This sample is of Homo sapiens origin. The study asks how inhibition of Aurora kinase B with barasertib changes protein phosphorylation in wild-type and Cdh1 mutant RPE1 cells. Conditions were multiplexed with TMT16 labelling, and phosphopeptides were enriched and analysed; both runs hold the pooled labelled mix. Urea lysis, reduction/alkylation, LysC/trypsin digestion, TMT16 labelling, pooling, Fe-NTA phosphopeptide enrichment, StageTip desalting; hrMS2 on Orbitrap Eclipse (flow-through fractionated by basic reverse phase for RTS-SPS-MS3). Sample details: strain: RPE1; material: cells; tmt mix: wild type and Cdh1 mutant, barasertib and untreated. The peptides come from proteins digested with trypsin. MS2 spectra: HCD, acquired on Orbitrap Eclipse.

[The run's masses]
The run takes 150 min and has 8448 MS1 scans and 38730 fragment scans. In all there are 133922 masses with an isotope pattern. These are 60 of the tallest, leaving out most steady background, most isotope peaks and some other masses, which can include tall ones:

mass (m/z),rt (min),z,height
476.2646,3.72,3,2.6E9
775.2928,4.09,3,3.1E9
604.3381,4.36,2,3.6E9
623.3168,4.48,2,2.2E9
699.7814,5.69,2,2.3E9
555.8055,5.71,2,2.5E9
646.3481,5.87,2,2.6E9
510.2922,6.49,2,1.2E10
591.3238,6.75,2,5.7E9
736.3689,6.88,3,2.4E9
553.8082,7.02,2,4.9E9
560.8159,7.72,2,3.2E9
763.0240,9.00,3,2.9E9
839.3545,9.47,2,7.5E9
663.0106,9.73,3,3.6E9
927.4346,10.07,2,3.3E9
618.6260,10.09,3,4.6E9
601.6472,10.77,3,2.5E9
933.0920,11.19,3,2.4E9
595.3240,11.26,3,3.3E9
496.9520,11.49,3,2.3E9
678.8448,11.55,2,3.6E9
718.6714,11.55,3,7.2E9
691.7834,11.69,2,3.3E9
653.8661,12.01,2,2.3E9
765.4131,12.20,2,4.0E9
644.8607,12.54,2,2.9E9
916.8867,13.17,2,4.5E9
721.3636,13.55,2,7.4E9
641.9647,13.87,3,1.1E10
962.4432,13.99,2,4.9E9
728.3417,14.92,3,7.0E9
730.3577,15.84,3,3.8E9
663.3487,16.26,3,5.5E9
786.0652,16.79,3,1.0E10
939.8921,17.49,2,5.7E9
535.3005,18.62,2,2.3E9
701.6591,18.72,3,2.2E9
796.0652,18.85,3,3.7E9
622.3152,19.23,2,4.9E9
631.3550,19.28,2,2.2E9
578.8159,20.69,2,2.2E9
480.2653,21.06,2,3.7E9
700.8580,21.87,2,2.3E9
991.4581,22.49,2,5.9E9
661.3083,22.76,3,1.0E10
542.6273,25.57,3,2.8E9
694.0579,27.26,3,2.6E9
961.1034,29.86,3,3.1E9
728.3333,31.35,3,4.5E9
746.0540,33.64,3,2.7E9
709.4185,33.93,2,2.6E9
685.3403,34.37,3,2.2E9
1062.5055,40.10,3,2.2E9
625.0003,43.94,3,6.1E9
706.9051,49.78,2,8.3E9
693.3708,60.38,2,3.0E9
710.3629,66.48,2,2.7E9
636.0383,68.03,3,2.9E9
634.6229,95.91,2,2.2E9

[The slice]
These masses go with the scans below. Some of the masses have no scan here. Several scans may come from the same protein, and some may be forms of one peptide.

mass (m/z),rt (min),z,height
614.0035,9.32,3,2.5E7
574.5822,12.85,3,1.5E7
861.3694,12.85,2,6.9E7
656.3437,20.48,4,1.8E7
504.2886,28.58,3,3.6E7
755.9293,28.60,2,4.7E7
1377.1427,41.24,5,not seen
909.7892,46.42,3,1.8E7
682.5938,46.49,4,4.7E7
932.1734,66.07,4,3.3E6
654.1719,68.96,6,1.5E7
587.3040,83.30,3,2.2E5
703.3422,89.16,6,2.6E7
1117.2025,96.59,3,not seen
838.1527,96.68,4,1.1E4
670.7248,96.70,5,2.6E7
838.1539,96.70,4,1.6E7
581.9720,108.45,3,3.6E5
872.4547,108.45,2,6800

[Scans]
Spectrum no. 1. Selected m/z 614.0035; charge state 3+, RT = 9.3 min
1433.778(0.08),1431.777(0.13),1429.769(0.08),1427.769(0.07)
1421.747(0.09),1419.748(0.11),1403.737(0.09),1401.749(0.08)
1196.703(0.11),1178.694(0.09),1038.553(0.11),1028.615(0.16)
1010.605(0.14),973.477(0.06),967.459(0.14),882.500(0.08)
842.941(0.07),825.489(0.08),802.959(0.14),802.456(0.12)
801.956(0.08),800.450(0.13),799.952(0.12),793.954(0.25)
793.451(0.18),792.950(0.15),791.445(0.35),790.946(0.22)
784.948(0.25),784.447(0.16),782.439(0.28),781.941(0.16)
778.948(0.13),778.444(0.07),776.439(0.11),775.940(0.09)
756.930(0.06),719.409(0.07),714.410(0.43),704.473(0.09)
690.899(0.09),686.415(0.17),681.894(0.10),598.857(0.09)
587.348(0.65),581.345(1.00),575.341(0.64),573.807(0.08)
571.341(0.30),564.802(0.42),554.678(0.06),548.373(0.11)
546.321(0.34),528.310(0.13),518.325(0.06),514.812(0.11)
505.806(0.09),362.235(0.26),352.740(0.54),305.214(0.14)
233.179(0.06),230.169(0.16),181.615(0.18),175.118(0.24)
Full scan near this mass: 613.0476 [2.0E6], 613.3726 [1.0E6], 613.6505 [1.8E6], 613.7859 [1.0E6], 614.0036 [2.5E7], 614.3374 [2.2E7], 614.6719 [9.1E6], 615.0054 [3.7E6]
Suggested sequence: [TMTpro]-GPSPAPASS[Phospho]PK[TMTpro]R
Probability: 0.85
Close rivals: [TMTpro]-GPSPAPAS[Phospho]SPK[TMTpro]R (0.15)
The site of the modification is ambiguous.
Fragment annotation (first sequence):
- y1+, 175.118
- cleaved tag, 305.214
- y3++, 352.740
- b1+, 362.235
- y7-H3PO4++, 514.812
- a3+, 518.325
- b3-H2O+, 528.310
- b3+, 546.321
- parent-H3PO4+++, 581.345
- y9-H3PO4++, 598.857
- a5+, 686.415
- y11-H3PO4++, 690.899
- y3+, 704.473
- b5+, 714.410
- b6-H2O+, 793.451
- b7+, 882.500
- y7-H3PO4+, 1028.615
- b9-H3PO4+, 1038.553
- y9-H3PO4+, 1196.703

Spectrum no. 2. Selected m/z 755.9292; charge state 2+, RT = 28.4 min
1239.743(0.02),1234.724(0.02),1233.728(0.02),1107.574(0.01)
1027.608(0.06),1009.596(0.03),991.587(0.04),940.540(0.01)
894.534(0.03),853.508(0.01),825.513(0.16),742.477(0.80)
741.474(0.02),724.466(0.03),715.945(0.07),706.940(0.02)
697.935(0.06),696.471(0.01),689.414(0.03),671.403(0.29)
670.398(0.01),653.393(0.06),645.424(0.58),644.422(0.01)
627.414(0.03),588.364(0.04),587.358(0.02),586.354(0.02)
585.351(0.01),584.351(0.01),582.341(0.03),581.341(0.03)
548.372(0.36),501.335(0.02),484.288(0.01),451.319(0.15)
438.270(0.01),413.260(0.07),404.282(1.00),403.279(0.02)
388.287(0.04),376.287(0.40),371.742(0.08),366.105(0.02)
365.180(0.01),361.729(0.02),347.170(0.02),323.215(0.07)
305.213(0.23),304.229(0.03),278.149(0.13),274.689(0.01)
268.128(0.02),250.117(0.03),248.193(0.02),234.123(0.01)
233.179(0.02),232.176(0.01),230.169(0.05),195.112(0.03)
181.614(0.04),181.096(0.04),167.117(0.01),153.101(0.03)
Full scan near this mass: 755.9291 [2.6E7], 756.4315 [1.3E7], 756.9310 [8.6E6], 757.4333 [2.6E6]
Suggested sequence: [TMTpro]-VPST[Phospho]PPPK[TMTpro]
Probability: 0.99
Fragment annotation:
- PP-CO internal, 167.117
- PP internal, 195.112
- cleaved tag, 305.213
- PST[Phospho] internal, 366.105
- y4++, 371.742
- a1+, 376.287
- b1+, 404.282
- y5-H3PO4++, 413.260
- y1+, 451.319
- b2+, 501.335
- y2+, 548.372
- b3+, 588.364
- y3-H2O+, 627.414
- y3+, 645.424
- b4-H3PO4+, 671.403
- parent-H3PO4++, 706.940
- y4-H2O+, 724.466
- y4+, 742.477
- y5-H3PO4+, 825.513
- y7-H3PO4+, 1009.596
- y7+, 1107.574

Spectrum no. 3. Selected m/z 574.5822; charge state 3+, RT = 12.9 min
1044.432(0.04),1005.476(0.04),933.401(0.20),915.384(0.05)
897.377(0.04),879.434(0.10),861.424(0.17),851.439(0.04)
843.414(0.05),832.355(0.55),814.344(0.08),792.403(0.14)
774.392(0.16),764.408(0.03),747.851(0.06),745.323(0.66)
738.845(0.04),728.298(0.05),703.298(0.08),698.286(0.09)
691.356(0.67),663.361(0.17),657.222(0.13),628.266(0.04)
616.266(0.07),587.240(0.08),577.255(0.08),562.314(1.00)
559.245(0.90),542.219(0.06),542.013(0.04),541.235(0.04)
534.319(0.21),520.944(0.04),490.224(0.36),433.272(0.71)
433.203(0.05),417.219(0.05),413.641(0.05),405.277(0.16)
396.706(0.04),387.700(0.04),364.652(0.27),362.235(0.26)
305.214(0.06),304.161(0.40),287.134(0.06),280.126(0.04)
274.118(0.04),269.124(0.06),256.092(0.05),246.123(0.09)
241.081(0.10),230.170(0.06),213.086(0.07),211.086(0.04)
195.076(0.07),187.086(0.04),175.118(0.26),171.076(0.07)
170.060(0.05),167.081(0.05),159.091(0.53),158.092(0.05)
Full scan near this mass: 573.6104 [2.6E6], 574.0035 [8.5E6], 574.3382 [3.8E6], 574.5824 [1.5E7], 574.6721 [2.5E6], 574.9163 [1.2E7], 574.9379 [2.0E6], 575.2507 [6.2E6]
Suggested sequence: [TMTpro]-GAEETSWS[Phospho]GEER
Probability: 0.99
Fragment annotation:
- y1-NH3+, 158.092
- immonium W, 159.091
- y1+, 175.118
- SW-CO internal, 246.123
- SW internal, 274.118
- y5-H3PO4++, 280.126
- y2-NH3+, 287.134
- y2+, 304.161
- cleaved tag, 305.214
- b1+, 362.235
- a2+, 405.277
- y6-NH3++, 413.641
- y3+, 433.203
- b2+, 433.272
- y4+, 490.224
- a3+, 534.319
- y5-H3PO4+, 559.245
- b3+, 562.314
- y5+, 657.222
- a4+, 663.361
- b4+, 691.356
- y6-H3PO4+, 745.323
- a5+, 764.408
- b5-H2O+, 774.392
- b5+, 792.403
- y7-H3PO4+, 832.355
- a6+, 851.439
- b6-H2O+, 861.424
- b6+, 879.434
- y8-H3PO4+, 933.401

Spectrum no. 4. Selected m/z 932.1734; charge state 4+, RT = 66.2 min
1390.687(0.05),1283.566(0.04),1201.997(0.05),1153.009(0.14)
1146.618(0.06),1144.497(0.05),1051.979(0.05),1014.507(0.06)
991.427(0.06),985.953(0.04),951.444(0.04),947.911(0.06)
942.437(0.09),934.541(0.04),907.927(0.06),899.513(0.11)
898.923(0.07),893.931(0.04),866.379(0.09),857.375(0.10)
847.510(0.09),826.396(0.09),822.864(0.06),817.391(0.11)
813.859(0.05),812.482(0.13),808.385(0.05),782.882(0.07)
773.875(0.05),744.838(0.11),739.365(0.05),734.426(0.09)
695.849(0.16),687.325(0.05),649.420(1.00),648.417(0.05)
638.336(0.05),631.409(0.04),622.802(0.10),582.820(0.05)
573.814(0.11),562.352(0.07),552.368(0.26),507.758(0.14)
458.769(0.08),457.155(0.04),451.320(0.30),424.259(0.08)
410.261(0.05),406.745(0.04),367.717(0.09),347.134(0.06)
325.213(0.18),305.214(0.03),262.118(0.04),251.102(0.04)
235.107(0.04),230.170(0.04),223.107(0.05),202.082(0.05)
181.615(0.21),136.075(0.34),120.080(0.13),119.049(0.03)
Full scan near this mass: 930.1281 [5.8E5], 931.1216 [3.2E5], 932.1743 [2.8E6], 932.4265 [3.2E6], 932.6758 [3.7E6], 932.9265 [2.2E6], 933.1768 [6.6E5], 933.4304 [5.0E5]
Suggested sequence: [TMTpro]-GRFS[Phospho]ISPDEDSSSYSSNSDFNYSYPTK[TMTpro]
Probability: 0.98
Fragment annotation:
- immonium F, 120.080
- immonium Y, 136.075
- SN internal, 202.082
- SY-CO internal, 223.107
- SY internal, 251.102
- FN internal, 262.118
- cleaved tag, 305.214
- y3++, 325.213
- b4-H3PO4++, 367.717
- y4++, 406.745
- b5-H3PO4++, 424.259
- y1+, 451.320
- PDED internal, 457.155
- b6-H2O++, 507.758
- y2+, 552.368
- b8-H3PO4++, 573.814
- b8++, 622.802
- y3-H2O+, 631.409
- b9-H3PO4++, 638.336
- y3+, 649.420
- b9++, 687.325
- b10-H3PO4++, 695.849
- b4-H3PO4+, 734.426
- b11-H3PO4++, 739.365
- b10++, 744.838
- b12-H3PO4++, 782.882
- y4+, 812.482
- b12-H2O++, 822.864
- b13-H3PO4++, 826.396
- b5-H3PO4+, 847.510
- b13-H2O++, 866.379
- y13-NH3++, 898.923
- y5+, 899.513
- b14-H3PO4++, 907.927
- b6-H3PO4+, 934.541
- b14-H2O++, 947.911
- b15-H3PO4++, 951.444
- b15-H2O++, 991.427
- b6-H2O+, 1014.507
- b17-H3PO4++, 1051.979
- b8-H3PO4+, 1146.618
- b19-H3PO4++, 1153.009
- b19++, 1201.997
- b21-H3PO4++, 1283.566
- b10-H3PO4+, 1390.687

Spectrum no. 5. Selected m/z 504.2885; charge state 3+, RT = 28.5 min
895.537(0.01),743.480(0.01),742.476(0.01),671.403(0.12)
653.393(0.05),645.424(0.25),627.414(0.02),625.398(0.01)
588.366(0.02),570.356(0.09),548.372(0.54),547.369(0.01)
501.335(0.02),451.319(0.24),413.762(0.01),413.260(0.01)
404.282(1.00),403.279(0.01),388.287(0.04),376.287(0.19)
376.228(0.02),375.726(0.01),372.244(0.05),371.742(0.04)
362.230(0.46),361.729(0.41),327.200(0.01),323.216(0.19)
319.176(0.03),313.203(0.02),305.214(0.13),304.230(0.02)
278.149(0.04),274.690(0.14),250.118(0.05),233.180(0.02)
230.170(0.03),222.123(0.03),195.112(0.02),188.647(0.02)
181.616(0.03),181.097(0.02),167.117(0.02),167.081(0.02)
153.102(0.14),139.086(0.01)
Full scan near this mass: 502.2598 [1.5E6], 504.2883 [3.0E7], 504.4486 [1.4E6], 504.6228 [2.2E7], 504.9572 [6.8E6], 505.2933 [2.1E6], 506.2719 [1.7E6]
Same neutral mass as scan 2, at another charge and at about the same time. Recurring here: scan 2's b1+, b2+, b3+, y1+, y2+, y3+, y4+ and y4++.
Suggested sequence: [TMTpro]-VPST[Phospho]PPPK[TMTpro]
Probability: 0.98
Fragment annotation:
- PP-CO internal, 167.117
- PP internal, 195.112
- y2++, 274.690
- cleaved tag, 305.214
- y3++, 323.216
- y4++, 371.742
- a1+, 376.287
- b1+, 404.282
- y5-H3PO4++, 413.260
- y5-H3PO4++ M+1, 413.762
- y1+, 451.319
- b2+, 501.335
- y2+, 548.372
- b3-H2O+, 570.356
- b3+, 588.366
- y3-H2O+, 627.414
- y3+, 645.424
- b4-H3PO4+, 671.403
- y4+, 742.476

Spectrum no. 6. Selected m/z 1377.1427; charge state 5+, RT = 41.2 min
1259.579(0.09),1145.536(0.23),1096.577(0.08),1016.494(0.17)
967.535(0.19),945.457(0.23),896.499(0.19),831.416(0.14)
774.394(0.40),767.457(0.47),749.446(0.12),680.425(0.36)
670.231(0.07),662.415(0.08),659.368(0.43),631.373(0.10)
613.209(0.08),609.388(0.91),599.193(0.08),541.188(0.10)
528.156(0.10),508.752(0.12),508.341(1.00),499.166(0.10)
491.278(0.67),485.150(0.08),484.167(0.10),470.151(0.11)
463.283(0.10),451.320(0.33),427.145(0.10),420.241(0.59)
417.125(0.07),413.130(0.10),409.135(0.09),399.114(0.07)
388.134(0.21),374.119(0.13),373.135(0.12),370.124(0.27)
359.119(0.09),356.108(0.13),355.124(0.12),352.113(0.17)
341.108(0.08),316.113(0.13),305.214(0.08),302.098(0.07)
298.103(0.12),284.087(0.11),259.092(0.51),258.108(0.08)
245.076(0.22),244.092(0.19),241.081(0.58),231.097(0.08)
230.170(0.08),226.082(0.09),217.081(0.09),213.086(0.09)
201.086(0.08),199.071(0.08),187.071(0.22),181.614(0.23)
Suggested sequence: no confident match

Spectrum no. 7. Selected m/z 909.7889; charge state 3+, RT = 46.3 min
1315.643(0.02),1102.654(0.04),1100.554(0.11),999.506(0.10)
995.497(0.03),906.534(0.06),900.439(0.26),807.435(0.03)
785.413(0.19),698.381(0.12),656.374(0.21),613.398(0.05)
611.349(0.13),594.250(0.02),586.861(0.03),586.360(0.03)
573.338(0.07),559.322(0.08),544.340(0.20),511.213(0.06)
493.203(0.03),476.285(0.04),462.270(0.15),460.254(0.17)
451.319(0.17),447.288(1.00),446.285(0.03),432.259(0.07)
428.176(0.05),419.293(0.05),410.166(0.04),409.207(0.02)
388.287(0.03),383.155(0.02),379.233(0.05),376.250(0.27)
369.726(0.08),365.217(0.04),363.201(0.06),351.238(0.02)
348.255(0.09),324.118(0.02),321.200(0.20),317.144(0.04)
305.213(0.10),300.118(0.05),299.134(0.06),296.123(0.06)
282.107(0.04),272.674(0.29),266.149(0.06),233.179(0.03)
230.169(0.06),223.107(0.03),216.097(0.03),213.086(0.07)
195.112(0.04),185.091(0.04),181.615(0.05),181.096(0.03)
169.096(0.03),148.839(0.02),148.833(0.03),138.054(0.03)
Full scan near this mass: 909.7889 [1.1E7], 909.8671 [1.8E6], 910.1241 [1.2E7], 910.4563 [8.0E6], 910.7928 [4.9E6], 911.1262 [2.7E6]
Suggested sequence: [TMTpro]-AAPPPPALT[Phospho]PDSQTVDSSC[Carbamidomethyl]K[TMTpro]
Probability: 0.98
Fragment annotation:
- AP internal, 169.096
- PD-CO internal, 185.091
- PP internal, 195.112
- PD internal, 213.086
- SQ internal, 216.097
- APP internal, 266.149
- PDS-H2O internal, 282.107
- SQT-H2O internal, 299.134
- PDS internal, 300.118
- cleaved tag, 305.213
- SQT internal, 317.144
- a1+, 348.255
- APPP internal, 363.201
- b1+, 376.250
- PPAL internal, 379.233
- a2+, 419.293
- PDSQ internal, 428.176
- b2+, 447.288
- y1+, 451.319
- PPPPA internal, 460.254
- PPPAL internal, 476.285
- b3+, 544.340
- PPPPAL internal, 573.338
- y2+, 611.349
- y3+, 698.381
- y4+, 785.413
- y5+, 900.439
- b7+, 906.534
- y6+, 999.506
- y7+, 1100.554
- b9-H3PO4+, 1102.654
- y9+, 1315.643

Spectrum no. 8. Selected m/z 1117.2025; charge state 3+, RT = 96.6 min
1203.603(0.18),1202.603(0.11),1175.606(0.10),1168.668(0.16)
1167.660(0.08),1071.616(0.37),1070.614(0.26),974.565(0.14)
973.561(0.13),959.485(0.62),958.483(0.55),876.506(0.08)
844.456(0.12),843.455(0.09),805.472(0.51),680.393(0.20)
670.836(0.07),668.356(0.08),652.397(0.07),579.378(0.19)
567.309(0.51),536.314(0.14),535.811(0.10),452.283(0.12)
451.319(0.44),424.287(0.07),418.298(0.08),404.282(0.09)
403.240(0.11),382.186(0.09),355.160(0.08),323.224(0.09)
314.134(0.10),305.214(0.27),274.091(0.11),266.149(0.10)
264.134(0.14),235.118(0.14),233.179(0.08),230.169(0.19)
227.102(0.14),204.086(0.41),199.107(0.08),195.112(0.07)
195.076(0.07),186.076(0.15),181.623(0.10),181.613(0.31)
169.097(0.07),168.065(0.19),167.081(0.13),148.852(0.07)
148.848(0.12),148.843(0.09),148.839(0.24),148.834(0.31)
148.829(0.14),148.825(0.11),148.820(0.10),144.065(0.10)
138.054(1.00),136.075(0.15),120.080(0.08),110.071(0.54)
Suggested sequence: [TMTpro]-FDIYDPFHPTDEAYS[Phospho]PPPAPEQK[TMTpro]
Probability: 0.75
Close rivals: [TMTpro]-FDIYDPFHPTDEAY[Phospho]SPPPAPEQK[TMTpro] (0.15); [TMTpro]-FDIYDPFHPT[Phospho]DEAYSPPPAPEQK[TMTpro] (0.10)
The site of the modification is ambiguous.
Fragment annotation (first sequence):
- immonium H, 110.071
- immonium F, 120.080
- immonium Y, 136.075
- PPA internal, 266.149
- cleaved tag, 305.214
- PTD internal, 314.134
- PEQ internal, 355.160
- PFH internal, 382.186
- y4++, 403.240
- a1+, 424.287
- y1+, 451.319
- b1+, 452.283
- y7++, 535.811
- b2+, 567.309
- y2+, 579.378
- a3+, 652.397
- b3+, 680.393
- y4+, 805.472
- b4+, 843.455
- y5+, 876.506
- b5+, 958.483
- b5+ M+1, 959.485
- y6+, 973.561
- y6+ M+1, 974.565
- y7+, 1070.614
- y8+, 1167.660
- b7+, 1202.603

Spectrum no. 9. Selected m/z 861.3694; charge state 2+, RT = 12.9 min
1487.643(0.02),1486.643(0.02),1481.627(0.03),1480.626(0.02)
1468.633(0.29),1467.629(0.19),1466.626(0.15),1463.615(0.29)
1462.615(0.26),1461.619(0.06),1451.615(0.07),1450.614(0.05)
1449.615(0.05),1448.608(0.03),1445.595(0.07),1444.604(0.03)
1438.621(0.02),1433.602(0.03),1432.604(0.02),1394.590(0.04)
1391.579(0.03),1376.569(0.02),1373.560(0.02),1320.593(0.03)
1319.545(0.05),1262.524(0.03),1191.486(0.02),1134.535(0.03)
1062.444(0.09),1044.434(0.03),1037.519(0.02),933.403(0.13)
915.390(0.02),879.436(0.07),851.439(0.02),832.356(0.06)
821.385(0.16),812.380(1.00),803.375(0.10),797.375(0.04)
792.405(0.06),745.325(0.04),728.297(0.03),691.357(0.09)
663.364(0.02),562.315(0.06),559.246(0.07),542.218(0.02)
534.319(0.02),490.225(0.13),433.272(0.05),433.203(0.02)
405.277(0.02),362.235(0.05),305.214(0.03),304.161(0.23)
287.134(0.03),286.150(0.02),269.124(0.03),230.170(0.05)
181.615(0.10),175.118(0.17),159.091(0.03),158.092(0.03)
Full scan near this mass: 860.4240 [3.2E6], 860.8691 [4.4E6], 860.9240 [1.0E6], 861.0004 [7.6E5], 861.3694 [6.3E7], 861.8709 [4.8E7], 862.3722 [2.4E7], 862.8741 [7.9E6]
Same neutral mass as scan 3, in a different charge state and at about the same time. Recurring here: that scan's b3+, b4+, b5+, b6+, y1+, y2+, y3+ and y4+.
Suggested sequence: [TMTpro]-GAEETSWS[Phospho]GEER
Probability: 0.99
Fragment annotation:
- y1-NH3+, 158.092
- immonium W, 159.091
- y1+, 175.118
- y2-H2O+, 286.150
- y2-NH3+, 287.134
- y2+, 304.161
- cleaved tag, 305.214
- b1+, 362.235
- a2+, 405.277
- y3+, 433.203
- b2+, 433.272
- y4+, 490.225
- a3+, 534.319
- y5-H3PO4+, 559.246
- b3+, 562.315
- a4+, 663.364
- b4+, 691.357
- y6-H3PO4+, 745.325
- b5+, 792.405
- parent-H3PO4++, 812.380
- y7-H3PO4+, 832.356
- a6+, 851.439
- b6+, 879.436
- y8-H3PO4+, 933.403
- y9-H3PO4+, 1062.444
- b8-H3PO4+, 1134.535
- y10-H3PO4+, 1191.486
- y11-H3PO4+, 1262.524
- b10-H3PO4+, 1320.593

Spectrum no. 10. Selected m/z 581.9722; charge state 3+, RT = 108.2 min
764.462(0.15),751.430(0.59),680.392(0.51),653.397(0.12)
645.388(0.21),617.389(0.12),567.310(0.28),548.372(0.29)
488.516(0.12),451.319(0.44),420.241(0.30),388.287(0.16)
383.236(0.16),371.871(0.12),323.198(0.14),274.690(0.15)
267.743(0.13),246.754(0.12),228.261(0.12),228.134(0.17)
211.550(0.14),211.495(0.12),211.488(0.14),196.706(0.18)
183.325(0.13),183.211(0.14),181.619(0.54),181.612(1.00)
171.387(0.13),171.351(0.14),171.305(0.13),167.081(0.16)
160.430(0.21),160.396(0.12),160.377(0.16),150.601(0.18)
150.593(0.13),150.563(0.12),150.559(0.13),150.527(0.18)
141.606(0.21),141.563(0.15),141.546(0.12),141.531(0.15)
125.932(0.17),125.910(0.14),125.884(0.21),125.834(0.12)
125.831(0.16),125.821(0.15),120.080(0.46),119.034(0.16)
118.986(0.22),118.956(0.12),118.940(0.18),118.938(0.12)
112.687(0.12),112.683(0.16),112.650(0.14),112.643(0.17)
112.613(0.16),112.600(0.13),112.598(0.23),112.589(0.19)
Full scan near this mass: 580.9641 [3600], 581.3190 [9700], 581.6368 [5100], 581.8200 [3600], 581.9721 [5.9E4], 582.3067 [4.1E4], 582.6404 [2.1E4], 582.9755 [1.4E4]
Suggested sequence: [TMTpro]-DFLAMFS[Phospho]PK[TMTpro]
Probability: 0.99
Fragment annotation:
- immonium F, 120.080
- y2++, 274.690
- b1+, 420.241
- y1+, 451.319
- y2+, 548.372
- b2+, 567.310
- y3-H3PO4+, 617.389
- b3+, 680.392
- b4+, 751.430
- y4-H3PO4+, 764.462

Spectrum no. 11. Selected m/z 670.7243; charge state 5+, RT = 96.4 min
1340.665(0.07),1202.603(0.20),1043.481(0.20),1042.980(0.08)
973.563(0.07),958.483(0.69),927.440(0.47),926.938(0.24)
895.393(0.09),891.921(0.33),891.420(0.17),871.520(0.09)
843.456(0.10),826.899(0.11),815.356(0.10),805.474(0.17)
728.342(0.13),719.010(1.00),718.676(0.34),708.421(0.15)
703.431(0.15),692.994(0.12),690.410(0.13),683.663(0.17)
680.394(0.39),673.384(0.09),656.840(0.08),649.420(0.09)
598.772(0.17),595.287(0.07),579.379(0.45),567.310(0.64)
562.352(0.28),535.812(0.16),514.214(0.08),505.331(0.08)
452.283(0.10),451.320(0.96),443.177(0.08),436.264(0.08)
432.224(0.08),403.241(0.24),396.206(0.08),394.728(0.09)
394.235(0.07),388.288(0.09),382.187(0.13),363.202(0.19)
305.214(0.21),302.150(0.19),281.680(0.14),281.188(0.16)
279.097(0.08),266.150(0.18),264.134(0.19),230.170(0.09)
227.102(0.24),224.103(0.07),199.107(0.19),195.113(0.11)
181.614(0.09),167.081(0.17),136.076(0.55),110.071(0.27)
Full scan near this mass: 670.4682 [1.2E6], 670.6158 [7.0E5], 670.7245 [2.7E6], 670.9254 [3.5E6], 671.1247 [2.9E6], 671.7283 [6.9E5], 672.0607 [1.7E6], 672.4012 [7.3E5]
Suggested sequence: [TMTpro]-FDIYDPFHPTDEAYS[Phospho]PPPAPEQK[TMTpro]
Probability: 0.95
Fragment annotation:
- immonium H, 110.071
- immonium Y, 136.076
- PP internal, 195.113
- PT internal, 199.107
- PE internal, 227.102
- PPA internal, 266.150
- YD internal, 279.097
- y2-NH3++, 281.680
- cleaved tag, 305.214
- PPPA internal, 363.202
- PFH internal, 382.187
- y4-H2O++, 394.235
- y4-NH3++, 394.728
- y4++, 403.241
- PTDE internal, 443.177
- y1+, 451.320
- b1+, 452.283
- PTDEA internal, 514.214
- y7++, 535.812
- y2-NH3+, 562.352
- b2+, 567.310
- y2+, 579.379
- b3+, 680.394
- y3-H2O+, 690.410
- y3+, 708.421
- y4+, 805.474
- b11++, 826.899
- b4+, 843.456
- b12++, 891.420
- b12++ M+1, 891.921
- b13++, 926.938
- b13++ M+1, 927.440
- b5+, 958.483
- y6+, 973.563
- b15-H3PO4++, 1042.980
- b7+, 1202.603

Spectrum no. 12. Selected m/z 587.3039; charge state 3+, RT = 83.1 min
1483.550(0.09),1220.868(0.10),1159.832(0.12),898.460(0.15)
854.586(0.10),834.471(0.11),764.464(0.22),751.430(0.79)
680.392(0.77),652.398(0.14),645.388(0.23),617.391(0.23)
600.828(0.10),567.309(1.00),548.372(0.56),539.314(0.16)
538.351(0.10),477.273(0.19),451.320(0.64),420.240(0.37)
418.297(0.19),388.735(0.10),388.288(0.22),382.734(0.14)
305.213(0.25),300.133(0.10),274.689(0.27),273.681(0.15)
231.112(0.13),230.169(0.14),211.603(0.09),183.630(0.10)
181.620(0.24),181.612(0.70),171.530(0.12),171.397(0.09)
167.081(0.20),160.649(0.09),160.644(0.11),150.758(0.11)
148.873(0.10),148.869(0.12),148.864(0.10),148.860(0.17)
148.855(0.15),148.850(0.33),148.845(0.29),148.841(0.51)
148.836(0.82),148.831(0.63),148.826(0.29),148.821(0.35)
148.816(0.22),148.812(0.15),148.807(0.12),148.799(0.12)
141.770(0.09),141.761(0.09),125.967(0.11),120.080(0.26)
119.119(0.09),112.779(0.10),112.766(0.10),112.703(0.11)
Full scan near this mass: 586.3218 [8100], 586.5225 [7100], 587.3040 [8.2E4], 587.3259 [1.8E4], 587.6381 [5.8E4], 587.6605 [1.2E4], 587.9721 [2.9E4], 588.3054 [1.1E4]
Relative to scan 10, the neutral mass is about 16.00 Da heavier. The peaks in common include scan 10's b1+, b2+, b3+, b4+, y1+, y2+ and y2++.
Suggested sequence: [TMTpro]-DFLAM[Oxidation]FS[Phospho]PK[TMTpro]
Probability: 0.99
Fragment annotation:
- immonium F, 120.080
- y2++, 274.689
- cleaved tag, 305.213
- y4-H3PO4++, 382.734
- b1+, 420.240
- y1+, 451.320
- a2+, 539.314
- y2+, 548.372
- b2+, 567.309
- y3-H3PO4+, 617.391
- a3+, 652.398
- b3+, 680.392
- b4+, 751.430
- y4-H3PO4+, 764.464
- b5-CH4SO+, 834.471
- b5+, 898.460

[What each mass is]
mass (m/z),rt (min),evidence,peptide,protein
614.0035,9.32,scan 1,[TMTpro]-GPSPAPASS[Phospho]PK[TMTpro]R (site uncertain),SCAF1
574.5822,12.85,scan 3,[TMTpro]-GAEETSWS[Phospho]GEER,SCAF1
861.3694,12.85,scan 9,[TMTpro]-GAEETSWS[Phospho]GEER,SCAF1
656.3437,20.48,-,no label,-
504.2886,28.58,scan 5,[TMTpro]-VPST[Phospho]PPPK[TMTpro],SCAF1
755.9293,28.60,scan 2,[TMTpro]-VPST[Phospho]PPPK[TMTpro],SCAF1
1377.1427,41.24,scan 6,no label,-
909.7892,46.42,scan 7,[TMTpro]-AAPPPPALT[Phospho]PDSQTVDSSC[Carbamidomethyl]K[TMTpro],SCAF1
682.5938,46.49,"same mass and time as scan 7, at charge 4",[TMTpro]-AAPPPPALT[Phospho]PDSQTVDSSC[Carbamidomethyl]K[TMTpro],SCAF1
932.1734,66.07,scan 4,[TMTpro]-GRFS[Phospho]ISPDEDSSSYSSNSDFNYSYPTK[TMTpro],SLC38A2
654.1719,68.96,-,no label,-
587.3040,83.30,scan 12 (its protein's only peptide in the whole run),[TMTpro]-DFLAM[Oxidation]FS[Phospho]PK[TMTpro],LPXN (rests on one peptide)
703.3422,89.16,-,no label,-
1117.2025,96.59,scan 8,[TMTpro]-FDIYDPFHPTDEAYS[Phospho]PPPAPEQK[TMTpro] (site uncertain),SCAF1
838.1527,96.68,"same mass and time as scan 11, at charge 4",[TMTpro]-FDIYDPFHPTDEAYS[Phospho]PPPAPEQK[TMTpro],SCAF1
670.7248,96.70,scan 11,[TMTpro]-FDIYDPFHPTDEAYS[Phospho]PPPAPEQK[TMTpro],SCAF1
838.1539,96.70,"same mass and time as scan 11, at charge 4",[TMTpro]-FDIYDPFHPTDEAYS[Phospho]PPPAPEQK[TMTpro],SCAF1
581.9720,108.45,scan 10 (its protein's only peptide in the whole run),[TMTpro]-DFLAMFS[Phospho]PK[TMTpro],LPXN (rests on one peptide)
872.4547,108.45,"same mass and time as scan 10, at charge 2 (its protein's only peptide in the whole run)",[TMTpro]-DFLAMFS[Phospho]PK[TMTpro],LPXN (rests on one peptide)

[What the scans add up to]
- Scans 1, 2, 3, 5, 7, 8, 9 and 11: 5 peptides of Splicing factor, arginine/serine-rich 19 (SCAF1, Q9H7N4). These scans cover residues 225-247, 717-728, 958-969 and 973-1000 of its 1312 residues.